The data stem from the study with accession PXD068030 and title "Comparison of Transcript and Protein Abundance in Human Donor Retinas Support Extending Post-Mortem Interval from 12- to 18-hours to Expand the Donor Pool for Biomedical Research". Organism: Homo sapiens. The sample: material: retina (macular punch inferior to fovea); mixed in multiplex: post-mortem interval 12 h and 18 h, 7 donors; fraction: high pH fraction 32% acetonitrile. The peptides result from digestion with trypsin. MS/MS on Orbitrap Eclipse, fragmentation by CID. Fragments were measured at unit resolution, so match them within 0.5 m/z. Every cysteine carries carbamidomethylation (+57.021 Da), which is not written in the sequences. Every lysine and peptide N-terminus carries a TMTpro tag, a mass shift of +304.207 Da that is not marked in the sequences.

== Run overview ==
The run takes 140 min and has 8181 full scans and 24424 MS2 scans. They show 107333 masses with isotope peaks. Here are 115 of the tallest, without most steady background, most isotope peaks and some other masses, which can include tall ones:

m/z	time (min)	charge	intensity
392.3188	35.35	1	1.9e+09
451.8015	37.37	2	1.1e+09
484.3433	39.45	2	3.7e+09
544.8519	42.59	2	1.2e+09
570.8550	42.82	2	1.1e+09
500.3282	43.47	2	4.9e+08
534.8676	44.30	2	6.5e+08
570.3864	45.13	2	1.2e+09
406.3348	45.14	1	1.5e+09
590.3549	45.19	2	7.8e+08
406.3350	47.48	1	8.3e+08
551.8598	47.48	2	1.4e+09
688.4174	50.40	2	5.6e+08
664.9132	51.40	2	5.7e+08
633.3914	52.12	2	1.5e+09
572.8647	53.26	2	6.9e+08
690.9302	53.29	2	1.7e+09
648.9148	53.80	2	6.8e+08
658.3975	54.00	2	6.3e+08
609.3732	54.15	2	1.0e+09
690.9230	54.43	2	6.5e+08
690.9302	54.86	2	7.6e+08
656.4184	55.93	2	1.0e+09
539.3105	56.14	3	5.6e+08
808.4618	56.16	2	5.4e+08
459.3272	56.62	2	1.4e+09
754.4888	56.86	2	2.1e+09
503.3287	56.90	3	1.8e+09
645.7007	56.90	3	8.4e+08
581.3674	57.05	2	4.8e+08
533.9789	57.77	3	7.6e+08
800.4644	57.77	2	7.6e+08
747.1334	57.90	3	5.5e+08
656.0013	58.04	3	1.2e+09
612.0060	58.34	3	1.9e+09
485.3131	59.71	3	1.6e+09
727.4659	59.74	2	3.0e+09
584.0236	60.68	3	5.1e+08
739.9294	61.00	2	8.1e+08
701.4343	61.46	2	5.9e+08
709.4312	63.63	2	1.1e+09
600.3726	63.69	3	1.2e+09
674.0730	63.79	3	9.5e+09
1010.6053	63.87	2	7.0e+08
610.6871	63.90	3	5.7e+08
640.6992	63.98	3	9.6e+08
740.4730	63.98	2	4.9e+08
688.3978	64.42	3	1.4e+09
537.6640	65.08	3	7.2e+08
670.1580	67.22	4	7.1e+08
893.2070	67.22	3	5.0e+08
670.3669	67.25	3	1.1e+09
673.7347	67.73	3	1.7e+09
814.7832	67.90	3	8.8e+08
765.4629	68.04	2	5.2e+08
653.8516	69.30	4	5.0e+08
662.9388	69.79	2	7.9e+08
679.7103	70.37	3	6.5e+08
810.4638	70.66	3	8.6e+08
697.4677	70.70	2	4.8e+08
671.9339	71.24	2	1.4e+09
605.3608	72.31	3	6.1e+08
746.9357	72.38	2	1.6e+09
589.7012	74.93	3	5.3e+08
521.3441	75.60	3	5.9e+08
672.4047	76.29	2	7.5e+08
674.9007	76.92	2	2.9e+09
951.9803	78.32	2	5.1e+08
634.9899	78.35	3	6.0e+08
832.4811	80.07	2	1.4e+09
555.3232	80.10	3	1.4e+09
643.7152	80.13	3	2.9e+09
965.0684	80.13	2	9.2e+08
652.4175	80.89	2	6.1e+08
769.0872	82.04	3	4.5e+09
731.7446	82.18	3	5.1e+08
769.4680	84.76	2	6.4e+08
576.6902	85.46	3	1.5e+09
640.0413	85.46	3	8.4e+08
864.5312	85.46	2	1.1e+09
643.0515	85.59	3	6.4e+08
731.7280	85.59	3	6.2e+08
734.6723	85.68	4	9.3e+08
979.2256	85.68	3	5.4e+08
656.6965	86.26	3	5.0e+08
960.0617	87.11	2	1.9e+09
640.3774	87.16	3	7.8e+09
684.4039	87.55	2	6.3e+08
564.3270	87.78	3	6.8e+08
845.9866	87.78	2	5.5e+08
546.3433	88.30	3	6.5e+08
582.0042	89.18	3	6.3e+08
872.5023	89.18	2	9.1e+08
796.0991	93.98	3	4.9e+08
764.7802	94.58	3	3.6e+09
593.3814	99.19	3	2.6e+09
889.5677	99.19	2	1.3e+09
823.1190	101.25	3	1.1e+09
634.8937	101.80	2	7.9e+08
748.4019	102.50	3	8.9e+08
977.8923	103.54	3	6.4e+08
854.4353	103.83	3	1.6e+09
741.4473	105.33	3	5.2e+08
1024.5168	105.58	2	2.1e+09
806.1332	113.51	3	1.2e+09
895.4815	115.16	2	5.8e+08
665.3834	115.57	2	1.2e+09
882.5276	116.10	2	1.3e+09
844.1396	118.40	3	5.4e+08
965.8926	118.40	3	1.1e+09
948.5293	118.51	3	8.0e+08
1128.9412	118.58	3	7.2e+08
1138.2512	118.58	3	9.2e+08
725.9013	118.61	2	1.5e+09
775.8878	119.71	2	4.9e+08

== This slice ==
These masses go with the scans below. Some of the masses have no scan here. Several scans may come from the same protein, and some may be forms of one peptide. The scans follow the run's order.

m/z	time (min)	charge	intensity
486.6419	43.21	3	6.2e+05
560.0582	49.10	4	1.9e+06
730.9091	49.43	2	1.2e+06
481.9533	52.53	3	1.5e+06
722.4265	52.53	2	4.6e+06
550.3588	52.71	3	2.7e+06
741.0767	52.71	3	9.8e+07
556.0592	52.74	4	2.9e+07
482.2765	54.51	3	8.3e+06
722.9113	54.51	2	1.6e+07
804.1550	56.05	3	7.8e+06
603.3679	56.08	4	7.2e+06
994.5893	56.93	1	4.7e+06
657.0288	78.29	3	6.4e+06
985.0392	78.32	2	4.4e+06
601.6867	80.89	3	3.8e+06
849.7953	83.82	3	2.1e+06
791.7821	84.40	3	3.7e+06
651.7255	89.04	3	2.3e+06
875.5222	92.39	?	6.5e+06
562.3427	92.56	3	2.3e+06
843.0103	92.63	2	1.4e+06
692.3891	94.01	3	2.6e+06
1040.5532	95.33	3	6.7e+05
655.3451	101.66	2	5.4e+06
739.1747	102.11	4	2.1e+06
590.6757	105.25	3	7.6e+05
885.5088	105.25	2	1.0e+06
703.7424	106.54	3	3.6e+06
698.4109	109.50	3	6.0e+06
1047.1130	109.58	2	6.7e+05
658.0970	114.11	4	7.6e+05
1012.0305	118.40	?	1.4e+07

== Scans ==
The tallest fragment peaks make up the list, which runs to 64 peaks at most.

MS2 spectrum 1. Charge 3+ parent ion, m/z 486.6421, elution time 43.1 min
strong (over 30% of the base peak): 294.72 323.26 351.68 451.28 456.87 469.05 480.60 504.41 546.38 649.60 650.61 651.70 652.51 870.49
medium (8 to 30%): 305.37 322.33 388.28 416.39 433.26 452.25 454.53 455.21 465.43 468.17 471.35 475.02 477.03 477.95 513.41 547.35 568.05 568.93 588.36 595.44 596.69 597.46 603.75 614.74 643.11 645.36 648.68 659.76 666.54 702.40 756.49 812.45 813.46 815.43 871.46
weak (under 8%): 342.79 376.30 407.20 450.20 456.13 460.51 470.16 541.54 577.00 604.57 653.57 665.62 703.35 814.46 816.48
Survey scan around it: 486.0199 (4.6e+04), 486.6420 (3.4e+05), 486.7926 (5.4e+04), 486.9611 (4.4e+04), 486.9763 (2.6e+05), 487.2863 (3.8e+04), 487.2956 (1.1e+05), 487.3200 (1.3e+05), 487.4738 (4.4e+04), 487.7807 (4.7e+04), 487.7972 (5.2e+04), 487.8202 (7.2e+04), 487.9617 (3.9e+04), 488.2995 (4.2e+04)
First choice: AGLPLGGHK
Posterior probability: 99%
Fragment ions: 451.28 y1; 588.36 y2; 294.72 y2(2+); 645.36 y3; 323.26 y3(2+); 702.40 y4; 351.68 y4(2+); 815.43 y5; 456.87 y6(2+); 513.41 y7(2+); 376.30 b1; 433.26 b2; 546.38 b3; 322.33 b4(2+); 756.49 b5; 813.46 b6; 407.20 b6(2+); 870.49 b7; 504.41 b8(2+); 480.60 precursor-18(3+); 452.25 y1 isotope; 547.35 b3 isotope; 703.35 y4 isotope; 814.46 b6 isotope; 871.46 b7 isotope

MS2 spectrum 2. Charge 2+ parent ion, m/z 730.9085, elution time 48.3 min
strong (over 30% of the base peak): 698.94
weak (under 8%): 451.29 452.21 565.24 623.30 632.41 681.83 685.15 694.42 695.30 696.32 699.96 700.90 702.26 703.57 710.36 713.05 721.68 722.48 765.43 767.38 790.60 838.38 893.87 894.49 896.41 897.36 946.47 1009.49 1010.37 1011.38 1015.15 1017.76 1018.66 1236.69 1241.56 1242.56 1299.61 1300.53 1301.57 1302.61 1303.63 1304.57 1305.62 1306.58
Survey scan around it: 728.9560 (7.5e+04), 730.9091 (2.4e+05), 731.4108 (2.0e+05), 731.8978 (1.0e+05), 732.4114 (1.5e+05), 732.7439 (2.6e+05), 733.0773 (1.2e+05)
First choice: M(ox)LMAAGDK
Posterior probability: 90%
Fragment ions: 451.29 y1; 623.30 y3; 694.42 y4; 765.43 y5; 1009.49 y7; 696.32 b3; 767.38 b4; 838.38 b5; 1010.37 b7; 1011.38 b7 isotope

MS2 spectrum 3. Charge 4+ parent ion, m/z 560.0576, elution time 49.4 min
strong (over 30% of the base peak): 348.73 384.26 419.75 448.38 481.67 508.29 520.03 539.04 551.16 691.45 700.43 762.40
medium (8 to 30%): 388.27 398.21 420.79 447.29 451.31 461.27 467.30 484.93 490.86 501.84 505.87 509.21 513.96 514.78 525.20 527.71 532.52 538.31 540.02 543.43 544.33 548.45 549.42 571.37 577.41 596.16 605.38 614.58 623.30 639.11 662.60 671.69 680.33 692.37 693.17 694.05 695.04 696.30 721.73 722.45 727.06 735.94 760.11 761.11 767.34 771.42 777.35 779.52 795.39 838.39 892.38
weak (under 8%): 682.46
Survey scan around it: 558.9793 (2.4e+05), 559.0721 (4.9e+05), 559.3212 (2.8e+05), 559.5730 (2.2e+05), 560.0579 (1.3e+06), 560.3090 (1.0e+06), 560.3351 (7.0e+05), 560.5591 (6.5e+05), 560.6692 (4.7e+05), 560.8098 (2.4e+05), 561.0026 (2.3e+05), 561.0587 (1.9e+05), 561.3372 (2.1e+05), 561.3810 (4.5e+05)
Relative to scan 2, the neutral mass is about 776.40 Da heavier. The peaks in common include that scan's b3, b4, b5 and y1.
First choice: MLM(ox)AAGDKDGDGK
Posterior probability: 60%
Next best: M(ox)LMAAGDKDGDGK (confidence 35%)
Fragment ions (first sequence): 451.31 y1; 508.29 y2; 623.30 y3; 680.33 y4; 795.39 y5; 614.58 y6(2+); 700.43 y8(2+); 735.94 y9(2+); 771.42 y10(2+); 696.30 b3; 767.34 b4; 838.39 b5; 448.38 b6(2+); 505.87 b7(2+); 779.52 b9(2+); 777.35 y5-18; 509.21 y2 isotope

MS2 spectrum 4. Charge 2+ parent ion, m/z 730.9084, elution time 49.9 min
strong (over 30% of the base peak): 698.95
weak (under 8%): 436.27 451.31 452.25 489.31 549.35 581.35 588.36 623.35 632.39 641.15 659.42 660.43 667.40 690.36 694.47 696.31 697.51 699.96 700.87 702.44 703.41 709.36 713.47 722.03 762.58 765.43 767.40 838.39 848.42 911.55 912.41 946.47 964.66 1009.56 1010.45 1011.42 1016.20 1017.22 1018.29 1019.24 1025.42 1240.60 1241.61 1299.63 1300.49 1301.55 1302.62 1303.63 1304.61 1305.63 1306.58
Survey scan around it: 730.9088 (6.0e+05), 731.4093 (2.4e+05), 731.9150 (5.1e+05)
The same precursor as scan 2, but 2 min later. A modification may sit on another residue here, which would move the fragments between the two sites. The peaks in common include that scan's b3, b7, y1, y3 and y4.
First choice: MLM(ox)AAGDK
Posterior probability: 85%
Next best: anything else (confidence 15%)
Fragment ions: 451.31 y1; 623.35 y3; 694.47 y4; 696.31 b3; 1010.45 b7; 722.03 precursor-18(2+); 452.25 y1 isotope; 1011.42 b7 isotope

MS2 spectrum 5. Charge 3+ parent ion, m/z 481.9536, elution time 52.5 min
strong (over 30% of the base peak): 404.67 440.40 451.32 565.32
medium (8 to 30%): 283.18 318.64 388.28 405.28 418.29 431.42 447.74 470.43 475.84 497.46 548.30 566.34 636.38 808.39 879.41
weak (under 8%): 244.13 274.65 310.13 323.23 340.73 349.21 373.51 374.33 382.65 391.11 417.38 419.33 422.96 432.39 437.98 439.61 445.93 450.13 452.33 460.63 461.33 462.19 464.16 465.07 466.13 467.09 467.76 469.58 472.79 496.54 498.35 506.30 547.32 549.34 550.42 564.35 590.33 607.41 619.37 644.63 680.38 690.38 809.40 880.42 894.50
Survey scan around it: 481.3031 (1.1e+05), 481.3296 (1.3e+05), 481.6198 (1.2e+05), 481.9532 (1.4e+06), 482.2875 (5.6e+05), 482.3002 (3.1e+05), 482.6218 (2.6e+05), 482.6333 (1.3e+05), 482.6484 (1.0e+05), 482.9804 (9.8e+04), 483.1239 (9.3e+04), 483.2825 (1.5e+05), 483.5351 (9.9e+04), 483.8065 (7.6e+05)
First choice: LFDQANK
Posterior probability: 99%
Fragment ions: 451.32 y1; 636.38 y3; 318.64 y3(2+); 382.65 y4(2+); 418.29 b1; 680.38 b3; 808.39 b4; 404.67 b4(2+); 497.46 b6(2+); 548.30 y2-17; 619.37 y3-17; 283.18 y2(2+) or b2(2+); 431.42 b5-18(2+) or y5-18(2+); 440.40 y5(2+) or b5(2+); 565.32 y2 or b2; 879.41 y5 or b5; 475.84 precursor-18(3+); 452.33 y1 isotope; 549.34 y2-17 isotope; 809.40 b4 isotope

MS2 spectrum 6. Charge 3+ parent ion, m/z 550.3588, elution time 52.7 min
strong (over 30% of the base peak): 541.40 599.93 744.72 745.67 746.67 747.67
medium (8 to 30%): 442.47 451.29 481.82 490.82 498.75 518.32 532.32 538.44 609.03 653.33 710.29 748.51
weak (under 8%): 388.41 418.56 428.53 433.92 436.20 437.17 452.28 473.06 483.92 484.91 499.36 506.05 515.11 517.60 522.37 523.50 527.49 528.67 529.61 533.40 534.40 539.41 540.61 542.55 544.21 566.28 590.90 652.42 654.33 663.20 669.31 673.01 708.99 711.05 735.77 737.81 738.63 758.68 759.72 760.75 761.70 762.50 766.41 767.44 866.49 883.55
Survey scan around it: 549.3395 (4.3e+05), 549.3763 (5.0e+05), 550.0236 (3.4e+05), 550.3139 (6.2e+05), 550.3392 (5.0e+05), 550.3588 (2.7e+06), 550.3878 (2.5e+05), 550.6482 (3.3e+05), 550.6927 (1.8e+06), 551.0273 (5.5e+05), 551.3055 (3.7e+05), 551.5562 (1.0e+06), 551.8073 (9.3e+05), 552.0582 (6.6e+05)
First choice: RPIIVISDK
Posterior probability: 95%
Fragment ions: 451.29 y1; 566.28 y2; 653.33 y3; 883.55 b5; 442.47 b5(2+); 498.75 b6(2+); 599.93 b8(2+); 541.40 b2-17; 452.28 y1 isotope; 654.33 y3 isotope

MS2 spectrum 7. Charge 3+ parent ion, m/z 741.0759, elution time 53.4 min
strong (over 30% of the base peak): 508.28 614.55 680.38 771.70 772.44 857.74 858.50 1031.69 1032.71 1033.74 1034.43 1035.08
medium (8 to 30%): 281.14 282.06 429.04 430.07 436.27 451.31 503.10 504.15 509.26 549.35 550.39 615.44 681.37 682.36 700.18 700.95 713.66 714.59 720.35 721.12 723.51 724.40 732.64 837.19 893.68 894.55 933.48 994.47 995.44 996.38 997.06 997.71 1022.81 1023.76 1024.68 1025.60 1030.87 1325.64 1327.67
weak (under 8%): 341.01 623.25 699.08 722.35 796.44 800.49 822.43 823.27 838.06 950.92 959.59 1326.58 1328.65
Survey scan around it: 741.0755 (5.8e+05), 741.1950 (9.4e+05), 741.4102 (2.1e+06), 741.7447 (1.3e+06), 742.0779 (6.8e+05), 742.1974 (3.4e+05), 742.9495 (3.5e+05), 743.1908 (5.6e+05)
First choice: MLMAAGDKDGDGK
Posterior probability: 99%
Fragment ions: 451.31 y1; 508.28 y2; 623.25 y3; 614.55 y6(2+); 700.18 y8(2+); 837.19 y11(2+); 893.68 y12(2+); 436.27 b1; 549.35 b2; 822.43 b5; 994.47 b7; 857.74 b11(2+); 680.38 y4 or b3; 771.70 y10(2+) or b9(2+); 509.26 y2 isotope

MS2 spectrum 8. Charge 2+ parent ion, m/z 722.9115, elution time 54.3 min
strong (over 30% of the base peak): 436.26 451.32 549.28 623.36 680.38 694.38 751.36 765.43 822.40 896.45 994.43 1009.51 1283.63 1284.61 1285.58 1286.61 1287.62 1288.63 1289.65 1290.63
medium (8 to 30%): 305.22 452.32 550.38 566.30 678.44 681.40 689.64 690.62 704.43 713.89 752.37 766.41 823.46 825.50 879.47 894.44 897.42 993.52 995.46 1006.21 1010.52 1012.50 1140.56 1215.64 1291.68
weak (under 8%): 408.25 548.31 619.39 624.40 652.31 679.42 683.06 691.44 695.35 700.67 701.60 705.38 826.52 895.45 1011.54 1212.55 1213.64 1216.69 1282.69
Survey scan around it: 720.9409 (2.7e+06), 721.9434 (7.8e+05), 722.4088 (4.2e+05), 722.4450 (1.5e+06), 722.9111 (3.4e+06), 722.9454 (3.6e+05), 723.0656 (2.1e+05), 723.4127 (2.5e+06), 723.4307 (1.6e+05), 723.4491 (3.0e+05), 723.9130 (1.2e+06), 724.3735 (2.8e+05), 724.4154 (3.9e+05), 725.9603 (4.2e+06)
Compared with scan 4, the neutral mass is about 15.99 Da lighter. Shared peaks include scan 4's y1, y3 and y4. Shifted by that mass: scan 4's b3 to 680.38, b7 to 994.43.
First choice: MLMAAGDK
Posterior probability: 99%
Fragment ions: 451.32 y1; 566.30 y2; 623.36 y3; 694.38 y4; 765.43 y5; 896.45 y6; 1009.51 y7; 436.26 b1; 549.28 b2; 680.38 b3; 751.36 b4; 822.40 b5; 879.47 b6; 994.43 b7; 548.31 y2-18; 408.25 a1; 652.31 a3; 713.89 precursor-18(2+); 452.32 y1 isotope; 550.38 b2 isotope; 624.40 y3 isotope; 681.40 b3 isotope; 695.35 y4 isotope; 752.37 b4 isotope; 766.41 y5 isotope; 823.46 b5 isotope; 897.42 y6 isotope; 995.46 b7 isotope; 1010.52 y7 isotope

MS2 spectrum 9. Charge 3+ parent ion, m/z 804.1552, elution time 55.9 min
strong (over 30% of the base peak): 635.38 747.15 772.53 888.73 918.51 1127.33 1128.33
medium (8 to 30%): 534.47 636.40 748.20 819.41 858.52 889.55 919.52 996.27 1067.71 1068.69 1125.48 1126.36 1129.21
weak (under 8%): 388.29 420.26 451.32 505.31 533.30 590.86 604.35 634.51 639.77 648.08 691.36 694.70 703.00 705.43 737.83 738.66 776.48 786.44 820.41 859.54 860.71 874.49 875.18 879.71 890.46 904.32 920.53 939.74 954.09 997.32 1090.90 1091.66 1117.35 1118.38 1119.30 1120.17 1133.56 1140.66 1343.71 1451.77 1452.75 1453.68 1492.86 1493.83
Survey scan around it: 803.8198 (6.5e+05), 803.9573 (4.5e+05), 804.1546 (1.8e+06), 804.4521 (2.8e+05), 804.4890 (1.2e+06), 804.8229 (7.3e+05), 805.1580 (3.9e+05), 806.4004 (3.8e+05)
First choice: DLASGAVPTNLKPSK
Posterior probability: 99%
Fragment ions: 451.32 y1; 635.38 y3; 1067.71 y4; 534.47 y4(2+); 590.86 y5(2+); 1492.86 y8; 747.15 y8(2+); 860.71 y11(2+); 939.74 y13(2+); 996.27 y14(2+); 420.26 b1; 533.30 b2; 604.35 b3; 691.36 b4; 819.41 b6; 918.51 b7; 1343.71 b11; 888.73 b12(2+); 505.31 a2; 636.40 y3 isotope; 820.41 b6 isotope; 919.52 b7 isotope; 1493.83 y8 isotope

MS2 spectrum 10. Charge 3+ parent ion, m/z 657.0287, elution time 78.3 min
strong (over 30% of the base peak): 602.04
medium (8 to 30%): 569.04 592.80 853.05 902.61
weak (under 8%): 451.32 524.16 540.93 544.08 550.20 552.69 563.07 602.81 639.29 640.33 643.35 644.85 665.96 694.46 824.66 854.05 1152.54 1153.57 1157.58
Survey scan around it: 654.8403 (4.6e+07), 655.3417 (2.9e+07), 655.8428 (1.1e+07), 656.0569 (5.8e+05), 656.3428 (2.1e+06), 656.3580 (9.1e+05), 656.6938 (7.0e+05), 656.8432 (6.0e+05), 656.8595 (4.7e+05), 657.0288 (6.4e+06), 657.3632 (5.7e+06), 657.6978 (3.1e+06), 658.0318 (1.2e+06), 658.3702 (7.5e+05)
First choice: KFYGPEGPYGVF
Posterior probability: 99%
Fragment ions: 639.29 y6; 665.96 b6(2+); 694.46 b7(2+); 824.66 b9(2+); 853.05 b10(2+); 902.61 b11(2+)

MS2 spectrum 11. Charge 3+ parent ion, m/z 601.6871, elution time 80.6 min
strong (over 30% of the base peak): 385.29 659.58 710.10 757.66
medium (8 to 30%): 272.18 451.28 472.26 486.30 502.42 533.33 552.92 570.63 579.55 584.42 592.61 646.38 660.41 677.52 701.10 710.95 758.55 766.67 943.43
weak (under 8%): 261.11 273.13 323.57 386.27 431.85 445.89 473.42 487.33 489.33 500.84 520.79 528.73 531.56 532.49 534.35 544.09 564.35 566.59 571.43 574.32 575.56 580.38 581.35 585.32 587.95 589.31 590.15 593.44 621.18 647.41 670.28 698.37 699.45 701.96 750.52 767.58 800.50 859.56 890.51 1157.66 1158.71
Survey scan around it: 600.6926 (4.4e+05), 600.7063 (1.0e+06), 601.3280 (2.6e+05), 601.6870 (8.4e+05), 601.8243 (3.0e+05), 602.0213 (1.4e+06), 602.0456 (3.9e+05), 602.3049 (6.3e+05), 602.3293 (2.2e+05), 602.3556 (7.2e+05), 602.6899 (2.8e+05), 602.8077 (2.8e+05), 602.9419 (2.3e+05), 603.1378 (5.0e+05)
First choice: NNLPFLTNVTLPR
Posterior probability: 99%
Fragment ions: 272.18 y2; 385.29 y3; 486.30 y4; 699.45 y6; 800.50 y7; 1157.66 y10; 579.55 y10(2+); 533.33 b2; 646.38 b3; 890.51 b5; 502.42 b6(2+); 552.92 b7(2+); 659.58 b9(2+); 710.10 b10(2+); 766.67 b11(2+); 701.10 b10-18(2+); 757.66 b11-18(2+); 386.27 y3 isotope; 487.33 y4 isotope; 534.35 b2 isotope; 647.41 b3 isotope; 1158.71 y10 isotope

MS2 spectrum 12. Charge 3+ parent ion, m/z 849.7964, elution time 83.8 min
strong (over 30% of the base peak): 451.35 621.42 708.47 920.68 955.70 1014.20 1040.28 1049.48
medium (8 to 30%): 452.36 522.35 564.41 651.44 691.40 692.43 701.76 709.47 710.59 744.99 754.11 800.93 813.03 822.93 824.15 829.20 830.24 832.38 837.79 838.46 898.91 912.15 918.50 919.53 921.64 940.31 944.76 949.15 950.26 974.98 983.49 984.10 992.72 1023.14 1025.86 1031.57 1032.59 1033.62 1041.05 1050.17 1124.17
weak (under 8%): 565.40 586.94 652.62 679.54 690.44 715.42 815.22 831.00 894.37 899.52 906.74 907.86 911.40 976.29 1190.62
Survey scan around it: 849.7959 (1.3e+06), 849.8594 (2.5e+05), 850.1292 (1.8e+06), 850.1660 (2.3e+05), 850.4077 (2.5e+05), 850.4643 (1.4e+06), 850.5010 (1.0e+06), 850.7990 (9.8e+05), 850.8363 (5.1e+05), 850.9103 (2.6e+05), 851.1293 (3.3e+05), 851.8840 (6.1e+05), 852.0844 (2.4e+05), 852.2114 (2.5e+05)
First choice: TATINLNSANDSWFGSLK
Posterior probability: 90%
Fragment ions: 451.35 y1; 564.41 y2; 651.44 y3; 708.47 y4; 679.54 y9(2+); 691.40 b4; 918.50 b6; 1032.59 b7; 1190.62 b9; 710.59 b11(2+); 754.11 b12(2+); 920.68 b14(2+); 949.15 b15(2+); 992.72 b16(2+); 1049.48 b17(2+); 690.44 y4-18; 586.94 b9-18(2+); 744.99 b12-18(2+); 911.40 b14-18(2+); 983.49 b16-18(2+); 1040.28 b17-18(2+); 452.36 y1 isotope; 565.40 y2 isotope; 652.62 y3 isotope; 692.43 b4 isotope; 709.47 y4 isotope; 1033.62 b7 isotope

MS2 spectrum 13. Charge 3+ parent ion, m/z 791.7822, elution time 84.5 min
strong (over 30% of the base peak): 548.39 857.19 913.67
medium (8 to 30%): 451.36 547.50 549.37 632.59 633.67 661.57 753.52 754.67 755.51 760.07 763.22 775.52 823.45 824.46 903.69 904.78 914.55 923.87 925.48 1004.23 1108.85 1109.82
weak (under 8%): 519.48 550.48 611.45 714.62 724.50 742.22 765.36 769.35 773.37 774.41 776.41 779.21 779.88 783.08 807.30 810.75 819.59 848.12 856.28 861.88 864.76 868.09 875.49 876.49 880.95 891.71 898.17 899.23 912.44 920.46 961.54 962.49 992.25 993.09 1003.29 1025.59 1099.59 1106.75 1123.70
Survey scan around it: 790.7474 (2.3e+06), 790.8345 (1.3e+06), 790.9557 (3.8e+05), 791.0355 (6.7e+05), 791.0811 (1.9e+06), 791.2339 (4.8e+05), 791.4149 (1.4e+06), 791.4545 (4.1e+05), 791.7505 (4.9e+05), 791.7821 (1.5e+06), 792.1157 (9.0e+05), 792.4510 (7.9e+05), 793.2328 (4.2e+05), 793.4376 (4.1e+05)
First choice: WSAGLTSSQVDLYIPK
Posterior probability: 90%
Fragment ions: 451.36 y1; 548.39 y2; 824.46 y4; 819.59 b5; 920.46 b6; 775.52 b12(2+); 857.19 b13(2+); 913.67 b14(2+); 904.78 b14-18(2+); 661.57 y3 or b10(2+); 549.37 y2 isotope

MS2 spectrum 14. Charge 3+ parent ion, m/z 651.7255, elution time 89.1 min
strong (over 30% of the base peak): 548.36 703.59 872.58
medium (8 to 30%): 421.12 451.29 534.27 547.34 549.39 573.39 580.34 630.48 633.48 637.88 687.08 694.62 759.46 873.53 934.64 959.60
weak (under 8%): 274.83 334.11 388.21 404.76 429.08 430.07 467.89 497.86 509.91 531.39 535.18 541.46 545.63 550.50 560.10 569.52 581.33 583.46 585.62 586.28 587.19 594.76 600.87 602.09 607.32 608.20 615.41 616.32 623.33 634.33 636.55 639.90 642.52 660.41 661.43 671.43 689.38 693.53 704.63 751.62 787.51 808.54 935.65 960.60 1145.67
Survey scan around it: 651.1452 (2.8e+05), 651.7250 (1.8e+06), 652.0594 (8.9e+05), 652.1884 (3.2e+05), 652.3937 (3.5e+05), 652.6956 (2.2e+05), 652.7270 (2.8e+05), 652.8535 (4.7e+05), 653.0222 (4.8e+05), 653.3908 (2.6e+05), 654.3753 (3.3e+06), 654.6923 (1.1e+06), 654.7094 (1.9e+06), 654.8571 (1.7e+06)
First choice: LLEVLSGEM(ox)LPK
Posterior probability: 99%
Fragment ions: 451.29 y1; 548.36 y2; 808.54 y4; 404.76 y4(2+); 497.86 y6(2+); 541.46 y7(2+); 531.39 b2; 660.41 b3; 759.46 b4; 872.58 b5; 959.60 b6; 1145.67 b8; 573.39 b8(2+); 703.59 b10(2+); 637.88 b9-18(2+); 694.62 b10-18(2+); 549.39 y2 isotope; 873.53 b5 isotope; 960.60 b6 isotope

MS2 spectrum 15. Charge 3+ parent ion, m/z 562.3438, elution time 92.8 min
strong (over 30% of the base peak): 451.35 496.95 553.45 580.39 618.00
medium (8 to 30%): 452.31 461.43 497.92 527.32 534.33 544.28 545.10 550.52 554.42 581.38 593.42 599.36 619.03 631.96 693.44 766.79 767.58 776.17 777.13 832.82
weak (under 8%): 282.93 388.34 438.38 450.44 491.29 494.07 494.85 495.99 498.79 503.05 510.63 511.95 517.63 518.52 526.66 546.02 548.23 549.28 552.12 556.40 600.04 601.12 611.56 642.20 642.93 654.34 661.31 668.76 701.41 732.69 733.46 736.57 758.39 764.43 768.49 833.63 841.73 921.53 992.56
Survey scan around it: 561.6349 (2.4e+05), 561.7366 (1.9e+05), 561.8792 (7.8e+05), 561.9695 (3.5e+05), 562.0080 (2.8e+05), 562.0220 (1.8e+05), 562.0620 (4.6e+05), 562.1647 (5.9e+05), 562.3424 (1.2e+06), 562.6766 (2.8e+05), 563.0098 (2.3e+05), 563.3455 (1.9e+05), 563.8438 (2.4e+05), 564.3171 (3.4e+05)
First choice: FGAVLEALEK
Posterior probability: 95%
Fragment ions: 451.35 y1; 693.44 y3; 764.43 y4; 921.53 b6; 461.43 b6(2+); 992.56 b7; 496.95 b7(2+); 618.00 b9(2+); 491.29 b2-18; 544.28 b8-18(2+) or y7-18(2+); 553.45 y7(2+) or b8(2+); 580.39 y2 or b3

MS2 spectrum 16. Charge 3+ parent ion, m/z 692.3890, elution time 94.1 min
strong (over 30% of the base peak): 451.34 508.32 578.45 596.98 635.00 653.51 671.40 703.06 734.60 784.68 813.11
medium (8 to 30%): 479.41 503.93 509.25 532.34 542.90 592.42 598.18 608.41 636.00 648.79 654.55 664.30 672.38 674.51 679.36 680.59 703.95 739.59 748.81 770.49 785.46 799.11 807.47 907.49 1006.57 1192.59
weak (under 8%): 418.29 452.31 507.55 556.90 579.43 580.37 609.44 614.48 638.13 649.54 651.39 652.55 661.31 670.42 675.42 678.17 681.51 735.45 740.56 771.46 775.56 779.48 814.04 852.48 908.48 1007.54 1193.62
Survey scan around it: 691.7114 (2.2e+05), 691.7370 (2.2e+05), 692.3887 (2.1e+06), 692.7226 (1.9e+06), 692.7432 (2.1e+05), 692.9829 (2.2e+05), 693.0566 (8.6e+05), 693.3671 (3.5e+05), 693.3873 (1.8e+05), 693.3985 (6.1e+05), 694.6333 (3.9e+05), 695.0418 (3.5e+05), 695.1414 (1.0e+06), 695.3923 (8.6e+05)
First choice: IWN(deam)GMVGELVYGK
Posterior probability: 75%
Next best: anything else (confidence 25%)
Fragment ions: 451.34 y1; 508.32 y2; 671.40 y3; 770.49 y4; 679.36 y10(2+); 418.29 b1; 907.49 b5; 1006.57 b6; 503.93 b6(2+); 532.34 b7(2+); 1192.59 b8; 596.98 b8(2+); 653.51 b9(2+); 703.06 b10(2+); 784.68 b11(2+); 813.11 b12(2+); 775.56 b11-18(2+); 452.31 y1 isotope; 509.25 y2 isotope; 672.38 y3 isotope; 771.46 y4 isotope; 908.48 b5 isotope; 1007.54 b6 isotope; 1193.62 b8 isotope

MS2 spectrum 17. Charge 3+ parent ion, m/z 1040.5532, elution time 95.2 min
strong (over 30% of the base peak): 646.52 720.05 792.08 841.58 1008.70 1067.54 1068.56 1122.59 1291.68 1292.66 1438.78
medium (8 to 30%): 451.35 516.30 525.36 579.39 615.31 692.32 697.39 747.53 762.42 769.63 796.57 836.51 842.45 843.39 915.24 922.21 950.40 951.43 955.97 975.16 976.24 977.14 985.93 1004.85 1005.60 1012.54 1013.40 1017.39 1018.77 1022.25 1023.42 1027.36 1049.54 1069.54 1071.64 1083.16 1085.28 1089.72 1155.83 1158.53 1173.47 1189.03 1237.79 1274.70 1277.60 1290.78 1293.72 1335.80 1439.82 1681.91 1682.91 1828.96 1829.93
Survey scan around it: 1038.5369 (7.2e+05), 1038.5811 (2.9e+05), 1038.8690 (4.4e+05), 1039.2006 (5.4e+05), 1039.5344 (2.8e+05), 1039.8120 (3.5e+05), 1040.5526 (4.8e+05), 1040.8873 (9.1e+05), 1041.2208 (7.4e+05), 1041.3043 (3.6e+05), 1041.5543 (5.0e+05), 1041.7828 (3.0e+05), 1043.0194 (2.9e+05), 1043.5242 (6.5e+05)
First choice: GIGM(ox)GMTVPISFAVFPNEDGSLQK
Posterior probability: 60%
Next best: GIGMGM(ox)TVPISFAVFPNEDGSLQK (confidence 30%)
Fragment ions (first sequence): 451.35 y1; 579.39 y2; 692.32 y3; 836.51 y5; 1291.68 y9; 646.52 y9(2+); 1438.78 y10; 720.05 y10(2+); 769.63 y11(2+); 922.21 y14(2+); 1027.36 y16(2+); 1067.54 b8; 1277.60 b10; 792.08 b13(2+); 1681.91 b14; 841.58 b14(2+); 1828.96 b15; 915.24 b15(2+); 1085.28 b18(2+); 762.42 y4-17; 1274.70 y9-17; 950.40 b7-18; 1049.54 b8-18; 747.53 b12-18(2+); 951.43 y6 or b7-17; 1068.56 b8 isotope; 1292.66 y9 isotope; 1439.82 y10 isotope; 1682.91 b14 isotope; 1829.93 b15 isotope

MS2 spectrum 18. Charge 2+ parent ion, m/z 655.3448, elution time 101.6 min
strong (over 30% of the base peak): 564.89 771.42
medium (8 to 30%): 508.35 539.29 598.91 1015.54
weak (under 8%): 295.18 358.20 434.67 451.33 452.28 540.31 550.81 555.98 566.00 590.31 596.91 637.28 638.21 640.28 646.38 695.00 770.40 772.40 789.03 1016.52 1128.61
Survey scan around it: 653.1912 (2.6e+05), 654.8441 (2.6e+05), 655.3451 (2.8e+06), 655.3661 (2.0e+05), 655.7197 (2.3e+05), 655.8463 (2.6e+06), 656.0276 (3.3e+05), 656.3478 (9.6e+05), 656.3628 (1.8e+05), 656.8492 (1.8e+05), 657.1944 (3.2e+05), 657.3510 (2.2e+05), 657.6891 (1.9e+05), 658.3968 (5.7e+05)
First choice: FSTMPFLY
Posterior probability: 70%
Next best: FSTMPFIY (confidence 30%)
Fragment ions (first sequence): 295.18 y2; 771.42 y6; 1015.54 b6; 1128.61 b7; 539.29 b2 or y4; 772.40 y6 isotope; 1016.52 b6 isotope

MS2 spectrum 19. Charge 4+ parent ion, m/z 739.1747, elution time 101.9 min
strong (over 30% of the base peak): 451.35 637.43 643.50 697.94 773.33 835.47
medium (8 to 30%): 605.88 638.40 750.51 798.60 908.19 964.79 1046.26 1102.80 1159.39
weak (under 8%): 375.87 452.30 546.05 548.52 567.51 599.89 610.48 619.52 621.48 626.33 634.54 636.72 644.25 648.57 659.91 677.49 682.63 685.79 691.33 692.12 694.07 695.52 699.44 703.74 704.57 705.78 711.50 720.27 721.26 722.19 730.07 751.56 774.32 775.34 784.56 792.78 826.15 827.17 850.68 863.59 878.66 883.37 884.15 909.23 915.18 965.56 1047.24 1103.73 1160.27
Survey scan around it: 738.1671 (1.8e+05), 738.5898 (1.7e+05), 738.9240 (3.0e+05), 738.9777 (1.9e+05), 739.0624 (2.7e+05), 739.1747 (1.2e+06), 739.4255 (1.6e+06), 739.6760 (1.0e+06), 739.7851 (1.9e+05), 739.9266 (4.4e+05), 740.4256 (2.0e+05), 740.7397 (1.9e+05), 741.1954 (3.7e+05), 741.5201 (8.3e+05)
First choice: LTFLEEDDKDLYILWK
Posterior probability: 90%
Fragment ions: 451.35 y1; 637.43 y2; 750.51 y3; 863.59 y4; 850.68 b9(2+); 908.19 b10(2+); 964.79 b11(2+); 1046.26 b12(2+); 1102.80 b13(2+); 1159.39 b14(2+); 452.30 y1 isotope; 751.56 y3 isotope

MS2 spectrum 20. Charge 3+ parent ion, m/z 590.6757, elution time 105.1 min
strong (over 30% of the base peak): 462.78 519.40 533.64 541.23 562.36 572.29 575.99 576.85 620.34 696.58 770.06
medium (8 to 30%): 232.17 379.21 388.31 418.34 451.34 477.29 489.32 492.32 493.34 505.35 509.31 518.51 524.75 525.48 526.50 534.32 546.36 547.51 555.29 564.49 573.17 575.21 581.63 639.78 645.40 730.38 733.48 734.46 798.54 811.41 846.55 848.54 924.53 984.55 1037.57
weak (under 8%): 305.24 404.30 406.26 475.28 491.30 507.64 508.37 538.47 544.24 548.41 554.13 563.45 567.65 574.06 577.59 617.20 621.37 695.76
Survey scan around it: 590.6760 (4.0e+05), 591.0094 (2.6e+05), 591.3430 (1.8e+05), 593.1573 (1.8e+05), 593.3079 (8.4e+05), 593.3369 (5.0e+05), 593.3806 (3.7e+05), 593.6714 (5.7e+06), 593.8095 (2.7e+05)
First choice: ETEFLLIQIFGR
Posterior probability: 90%
Fragment ions: 232.17 y2; 379.21 y3; 492.32 y4; 620.34 y5; 733.48 y6; 846.55 y7; 554.13 y9(2+); 811.41 b4; 924.53 b5; 462.78 b5(2+); 1037.57 b6; 519.40 b6(2+); 575.99 b7(2+); 639.78 b8(2+); 696.58 b9(2+); 770.06 b10(2+); 798.54 b11(2+); 475.28 y4-17; 493.34 y4 isotope; 621.37 y5 isotope; 734.46 y6 isotope

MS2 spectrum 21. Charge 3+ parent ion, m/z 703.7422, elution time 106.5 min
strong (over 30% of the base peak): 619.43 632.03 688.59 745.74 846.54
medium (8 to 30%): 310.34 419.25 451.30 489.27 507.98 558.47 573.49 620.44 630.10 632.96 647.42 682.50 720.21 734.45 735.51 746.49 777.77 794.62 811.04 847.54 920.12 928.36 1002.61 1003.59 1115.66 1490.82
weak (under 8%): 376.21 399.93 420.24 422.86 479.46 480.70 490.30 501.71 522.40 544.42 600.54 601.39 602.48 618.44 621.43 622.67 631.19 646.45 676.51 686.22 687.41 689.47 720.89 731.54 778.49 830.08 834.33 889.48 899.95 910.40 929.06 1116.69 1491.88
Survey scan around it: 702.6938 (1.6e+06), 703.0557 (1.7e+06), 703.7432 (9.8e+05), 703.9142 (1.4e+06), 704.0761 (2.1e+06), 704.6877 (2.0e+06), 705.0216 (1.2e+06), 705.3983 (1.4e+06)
First choice: DLLDQILM(ox)LDPAK
Posterior probability: 99%
Fragment ions: 451.30 y1; 522.40 y2; 619.43 y3; 310.34 y3(2+); 734.45 y4; 847.54 y5; 646.45 b3; 889.48 b5; 1002.61 b6; 501.71 b6(2+); 1115.66 b7; 558.47 b7(2+); 632.03 b8(2+); 688.59 b9(2+); 1490.82 b10; 745.74 b10(2+); 794.62 b11(2+); 830.08 b12(2+); 618.44 a3; 489.27 y6-17(2+) or y6-18(2+); 620.44 y3 isotope; 735.51 y4 isotope; 1003.59 b6 isotope; 1116.69 b7 isotope; 1491.88 b10 isotope

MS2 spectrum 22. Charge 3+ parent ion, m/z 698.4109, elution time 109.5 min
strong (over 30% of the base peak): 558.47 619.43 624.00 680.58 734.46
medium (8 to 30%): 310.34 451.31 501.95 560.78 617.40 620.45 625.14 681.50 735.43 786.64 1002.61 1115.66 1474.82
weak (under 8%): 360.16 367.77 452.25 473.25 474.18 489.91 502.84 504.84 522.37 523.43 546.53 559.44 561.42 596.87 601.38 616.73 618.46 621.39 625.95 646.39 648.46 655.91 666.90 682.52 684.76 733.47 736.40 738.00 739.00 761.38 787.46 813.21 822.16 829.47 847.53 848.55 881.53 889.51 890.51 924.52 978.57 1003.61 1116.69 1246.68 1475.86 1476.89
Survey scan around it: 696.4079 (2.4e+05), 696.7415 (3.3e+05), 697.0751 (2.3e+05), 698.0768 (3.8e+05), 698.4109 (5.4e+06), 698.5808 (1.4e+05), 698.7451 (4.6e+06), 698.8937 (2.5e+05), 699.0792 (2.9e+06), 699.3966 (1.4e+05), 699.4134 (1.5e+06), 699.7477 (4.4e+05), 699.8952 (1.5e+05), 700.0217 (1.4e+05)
Against scan 21, the neutral mass is about 15.99 Da lighter. The peaks in common include that scan's b7, b7(2+), y1, y2, y3, y3(2+), y4 and y5. Moved by the same mass, divided by the ion's charge: that scan's b8(2+) to 624.00, b9(2+) to 680.58, b10 to 1474.82, b10(2+) to 738.00, b11(2+) to 786.64.
First choice: DLLDQILMLDPAK
Posterior probability: 99%
Fragment ions: 451.31 y1; 522.37 y2; 619.43 y3; 310.34 y3(2+); 734.46 y4; 847.53 y5; 978.57 y6; 489.91 y6(2+); 546.53 y7(2+); 666.90 y9(2+); 646.39 b3; 889.51 b5; 1002.61 b6; 501.95 b6(2+); 1115.66 b7; 558.47 b7(2+); 1246.68 b8; 624.00 b8(2+); 680.58 b9(2+); 1474.82 b10; 738.00 b10(2+); 786.64 b11(2+); 822.16 b12(2+); 601.38 y3-18; 452.25 y1 isotope; 523.43 y2 isotope; 620.45 y3 isotope; 735.43 y4 isotope; 848.55 y5 isotope; 890.51 b5 isotope; 1003.61 b6 isotope; 1116.69 b7 isotope; 1475.86 b10 isotope

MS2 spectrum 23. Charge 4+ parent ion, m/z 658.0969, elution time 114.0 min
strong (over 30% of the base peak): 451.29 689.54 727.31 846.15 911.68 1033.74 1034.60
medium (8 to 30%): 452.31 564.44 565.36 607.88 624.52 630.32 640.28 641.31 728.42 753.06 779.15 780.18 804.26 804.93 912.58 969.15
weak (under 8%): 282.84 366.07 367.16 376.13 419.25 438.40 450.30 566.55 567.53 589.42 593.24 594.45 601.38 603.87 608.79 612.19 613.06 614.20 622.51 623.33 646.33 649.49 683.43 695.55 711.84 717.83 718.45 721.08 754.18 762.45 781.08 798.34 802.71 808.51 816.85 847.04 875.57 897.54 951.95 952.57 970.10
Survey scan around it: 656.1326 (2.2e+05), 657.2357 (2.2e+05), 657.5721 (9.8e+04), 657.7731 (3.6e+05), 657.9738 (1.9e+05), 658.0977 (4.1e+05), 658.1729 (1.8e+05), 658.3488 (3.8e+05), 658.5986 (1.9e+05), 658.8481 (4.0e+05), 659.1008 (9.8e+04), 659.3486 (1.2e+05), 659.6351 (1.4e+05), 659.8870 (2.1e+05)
First choice: LFQDMLHSIDWMDEIK
Posterior probability: 99%
Fragment ions: 451.29 y1; 564.44 y2; 721.08 y9(2+); 695.55 b9(2+); 753.06 b10(2+); 1033.74 b14(2+); 630.32 b8-17(2+) or b8-18(2+); 846.15 y11(2+) or b11(2+); 911.68 y12(2+) or b12(2+); 969.15 y13(2+) or b13(2+); 452.31 y1 isotope

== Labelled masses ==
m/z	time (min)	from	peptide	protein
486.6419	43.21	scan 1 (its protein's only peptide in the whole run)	AGLPLGGHK	FMN1 (rests on one peptide)
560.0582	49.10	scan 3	MLM(ox)AAGDKDGDGK (site uncertain)	PVALB
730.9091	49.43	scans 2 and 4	M(ox)LMAAGDK	PVALB
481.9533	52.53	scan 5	LFDQANK	TJP2
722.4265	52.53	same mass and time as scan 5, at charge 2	LFDQANK	TJP2
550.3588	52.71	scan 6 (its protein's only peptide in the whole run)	RPIIVISDK	TNFAIP3 (rests on one peptide)
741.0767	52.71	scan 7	MLMAAGDKDGDGK	PVALB
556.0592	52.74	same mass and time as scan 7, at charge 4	MLMAAGDKDGDGK	PVALB
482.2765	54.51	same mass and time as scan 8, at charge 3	MLMAAGDK	PVALB
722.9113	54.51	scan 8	MLMAAGDK	PVALB
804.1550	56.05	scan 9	DLASGAVPTNLKPSK	MAP1A
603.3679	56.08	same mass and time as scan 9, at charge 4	DLASGAVPTNLKPSK	MAP1A
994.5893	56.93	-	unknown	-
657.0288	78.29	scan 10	KFYGPEGPYGVF	PGRMC1
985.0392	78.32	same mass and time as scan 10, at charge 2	KFYGPEGPYGVF	PGRMC1
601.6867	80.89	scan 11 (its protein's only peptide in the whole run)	NNLPFLTNVTLPR	LPGAT1 (rests on one peptide)
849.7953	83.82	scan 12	TATINLNSANDSWFGSLK	TJP2
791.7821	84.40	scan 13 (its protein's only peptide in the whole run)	WSAGLTSSQVDLYIPK	SERPINA6 (rests on one peptide)
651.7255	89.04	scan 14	LLEVLSGEM(ox)LPK	SPTB
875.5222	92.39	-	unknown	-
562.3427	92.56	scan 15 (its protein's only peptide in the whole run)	FGAVLEALEK	CC2D1B (rests on one peptide)
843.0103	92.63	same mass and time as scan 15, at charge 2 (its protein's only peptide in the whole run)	FGAVLEALEK	CC2D1B (rests on one peptide)
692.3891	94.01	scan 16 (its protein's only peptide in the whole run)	IWN(deam)GMVGELVYGK (uncertain)	GRIA2 (or a close relative), if the peptide is right (rests on one peptide)
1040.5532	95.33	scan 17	GIGM(ox)GMTVPISFAVFPNEDGSLQK (site uncertain)	HEBP1
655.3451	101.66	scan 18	FSTMPFLY (I or L uncertain)	COL4A2 (or a close relative)
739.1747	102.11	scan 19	LTFLEEDDKDLYILWK	DPP3
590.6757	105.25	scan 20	ETEFLLIQIFGR	ECSIT
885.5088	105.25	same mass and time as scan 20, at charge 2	ETEFLLIQIFGR	ECSIT
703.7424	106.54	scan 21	DLLDQILM(ox)LDPAK	PRP4K
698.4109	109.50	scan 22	DLLDQILMLDPAK	PRP4K
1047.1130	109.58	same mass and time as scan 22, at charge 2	DLLDQILMLDPAK	PRP4K
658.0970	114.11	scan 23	LFQDMLHSIDWMDEIK	SPTB
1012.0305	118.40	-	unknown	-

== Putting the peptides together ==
- Scans 2, 3, 4, 7 and 8: 2 peptides of Parvalbumin alpha (PVALB, P20472). These scans cover residues 85-97 of its 110 residues.
- Scans 5 and 12: 2 peptides of Tight junction protein 2 (TJP2, Q9UDY2). These scans cover residues 839-845 and 855-872 of its 1190 residues.
- Scans 14 and 23: 2 peptides of Spectrin beta chain, erythrocytic (SPTB, P11277). These scans cover residues 91-102 and 533-548 of its 2137 residues.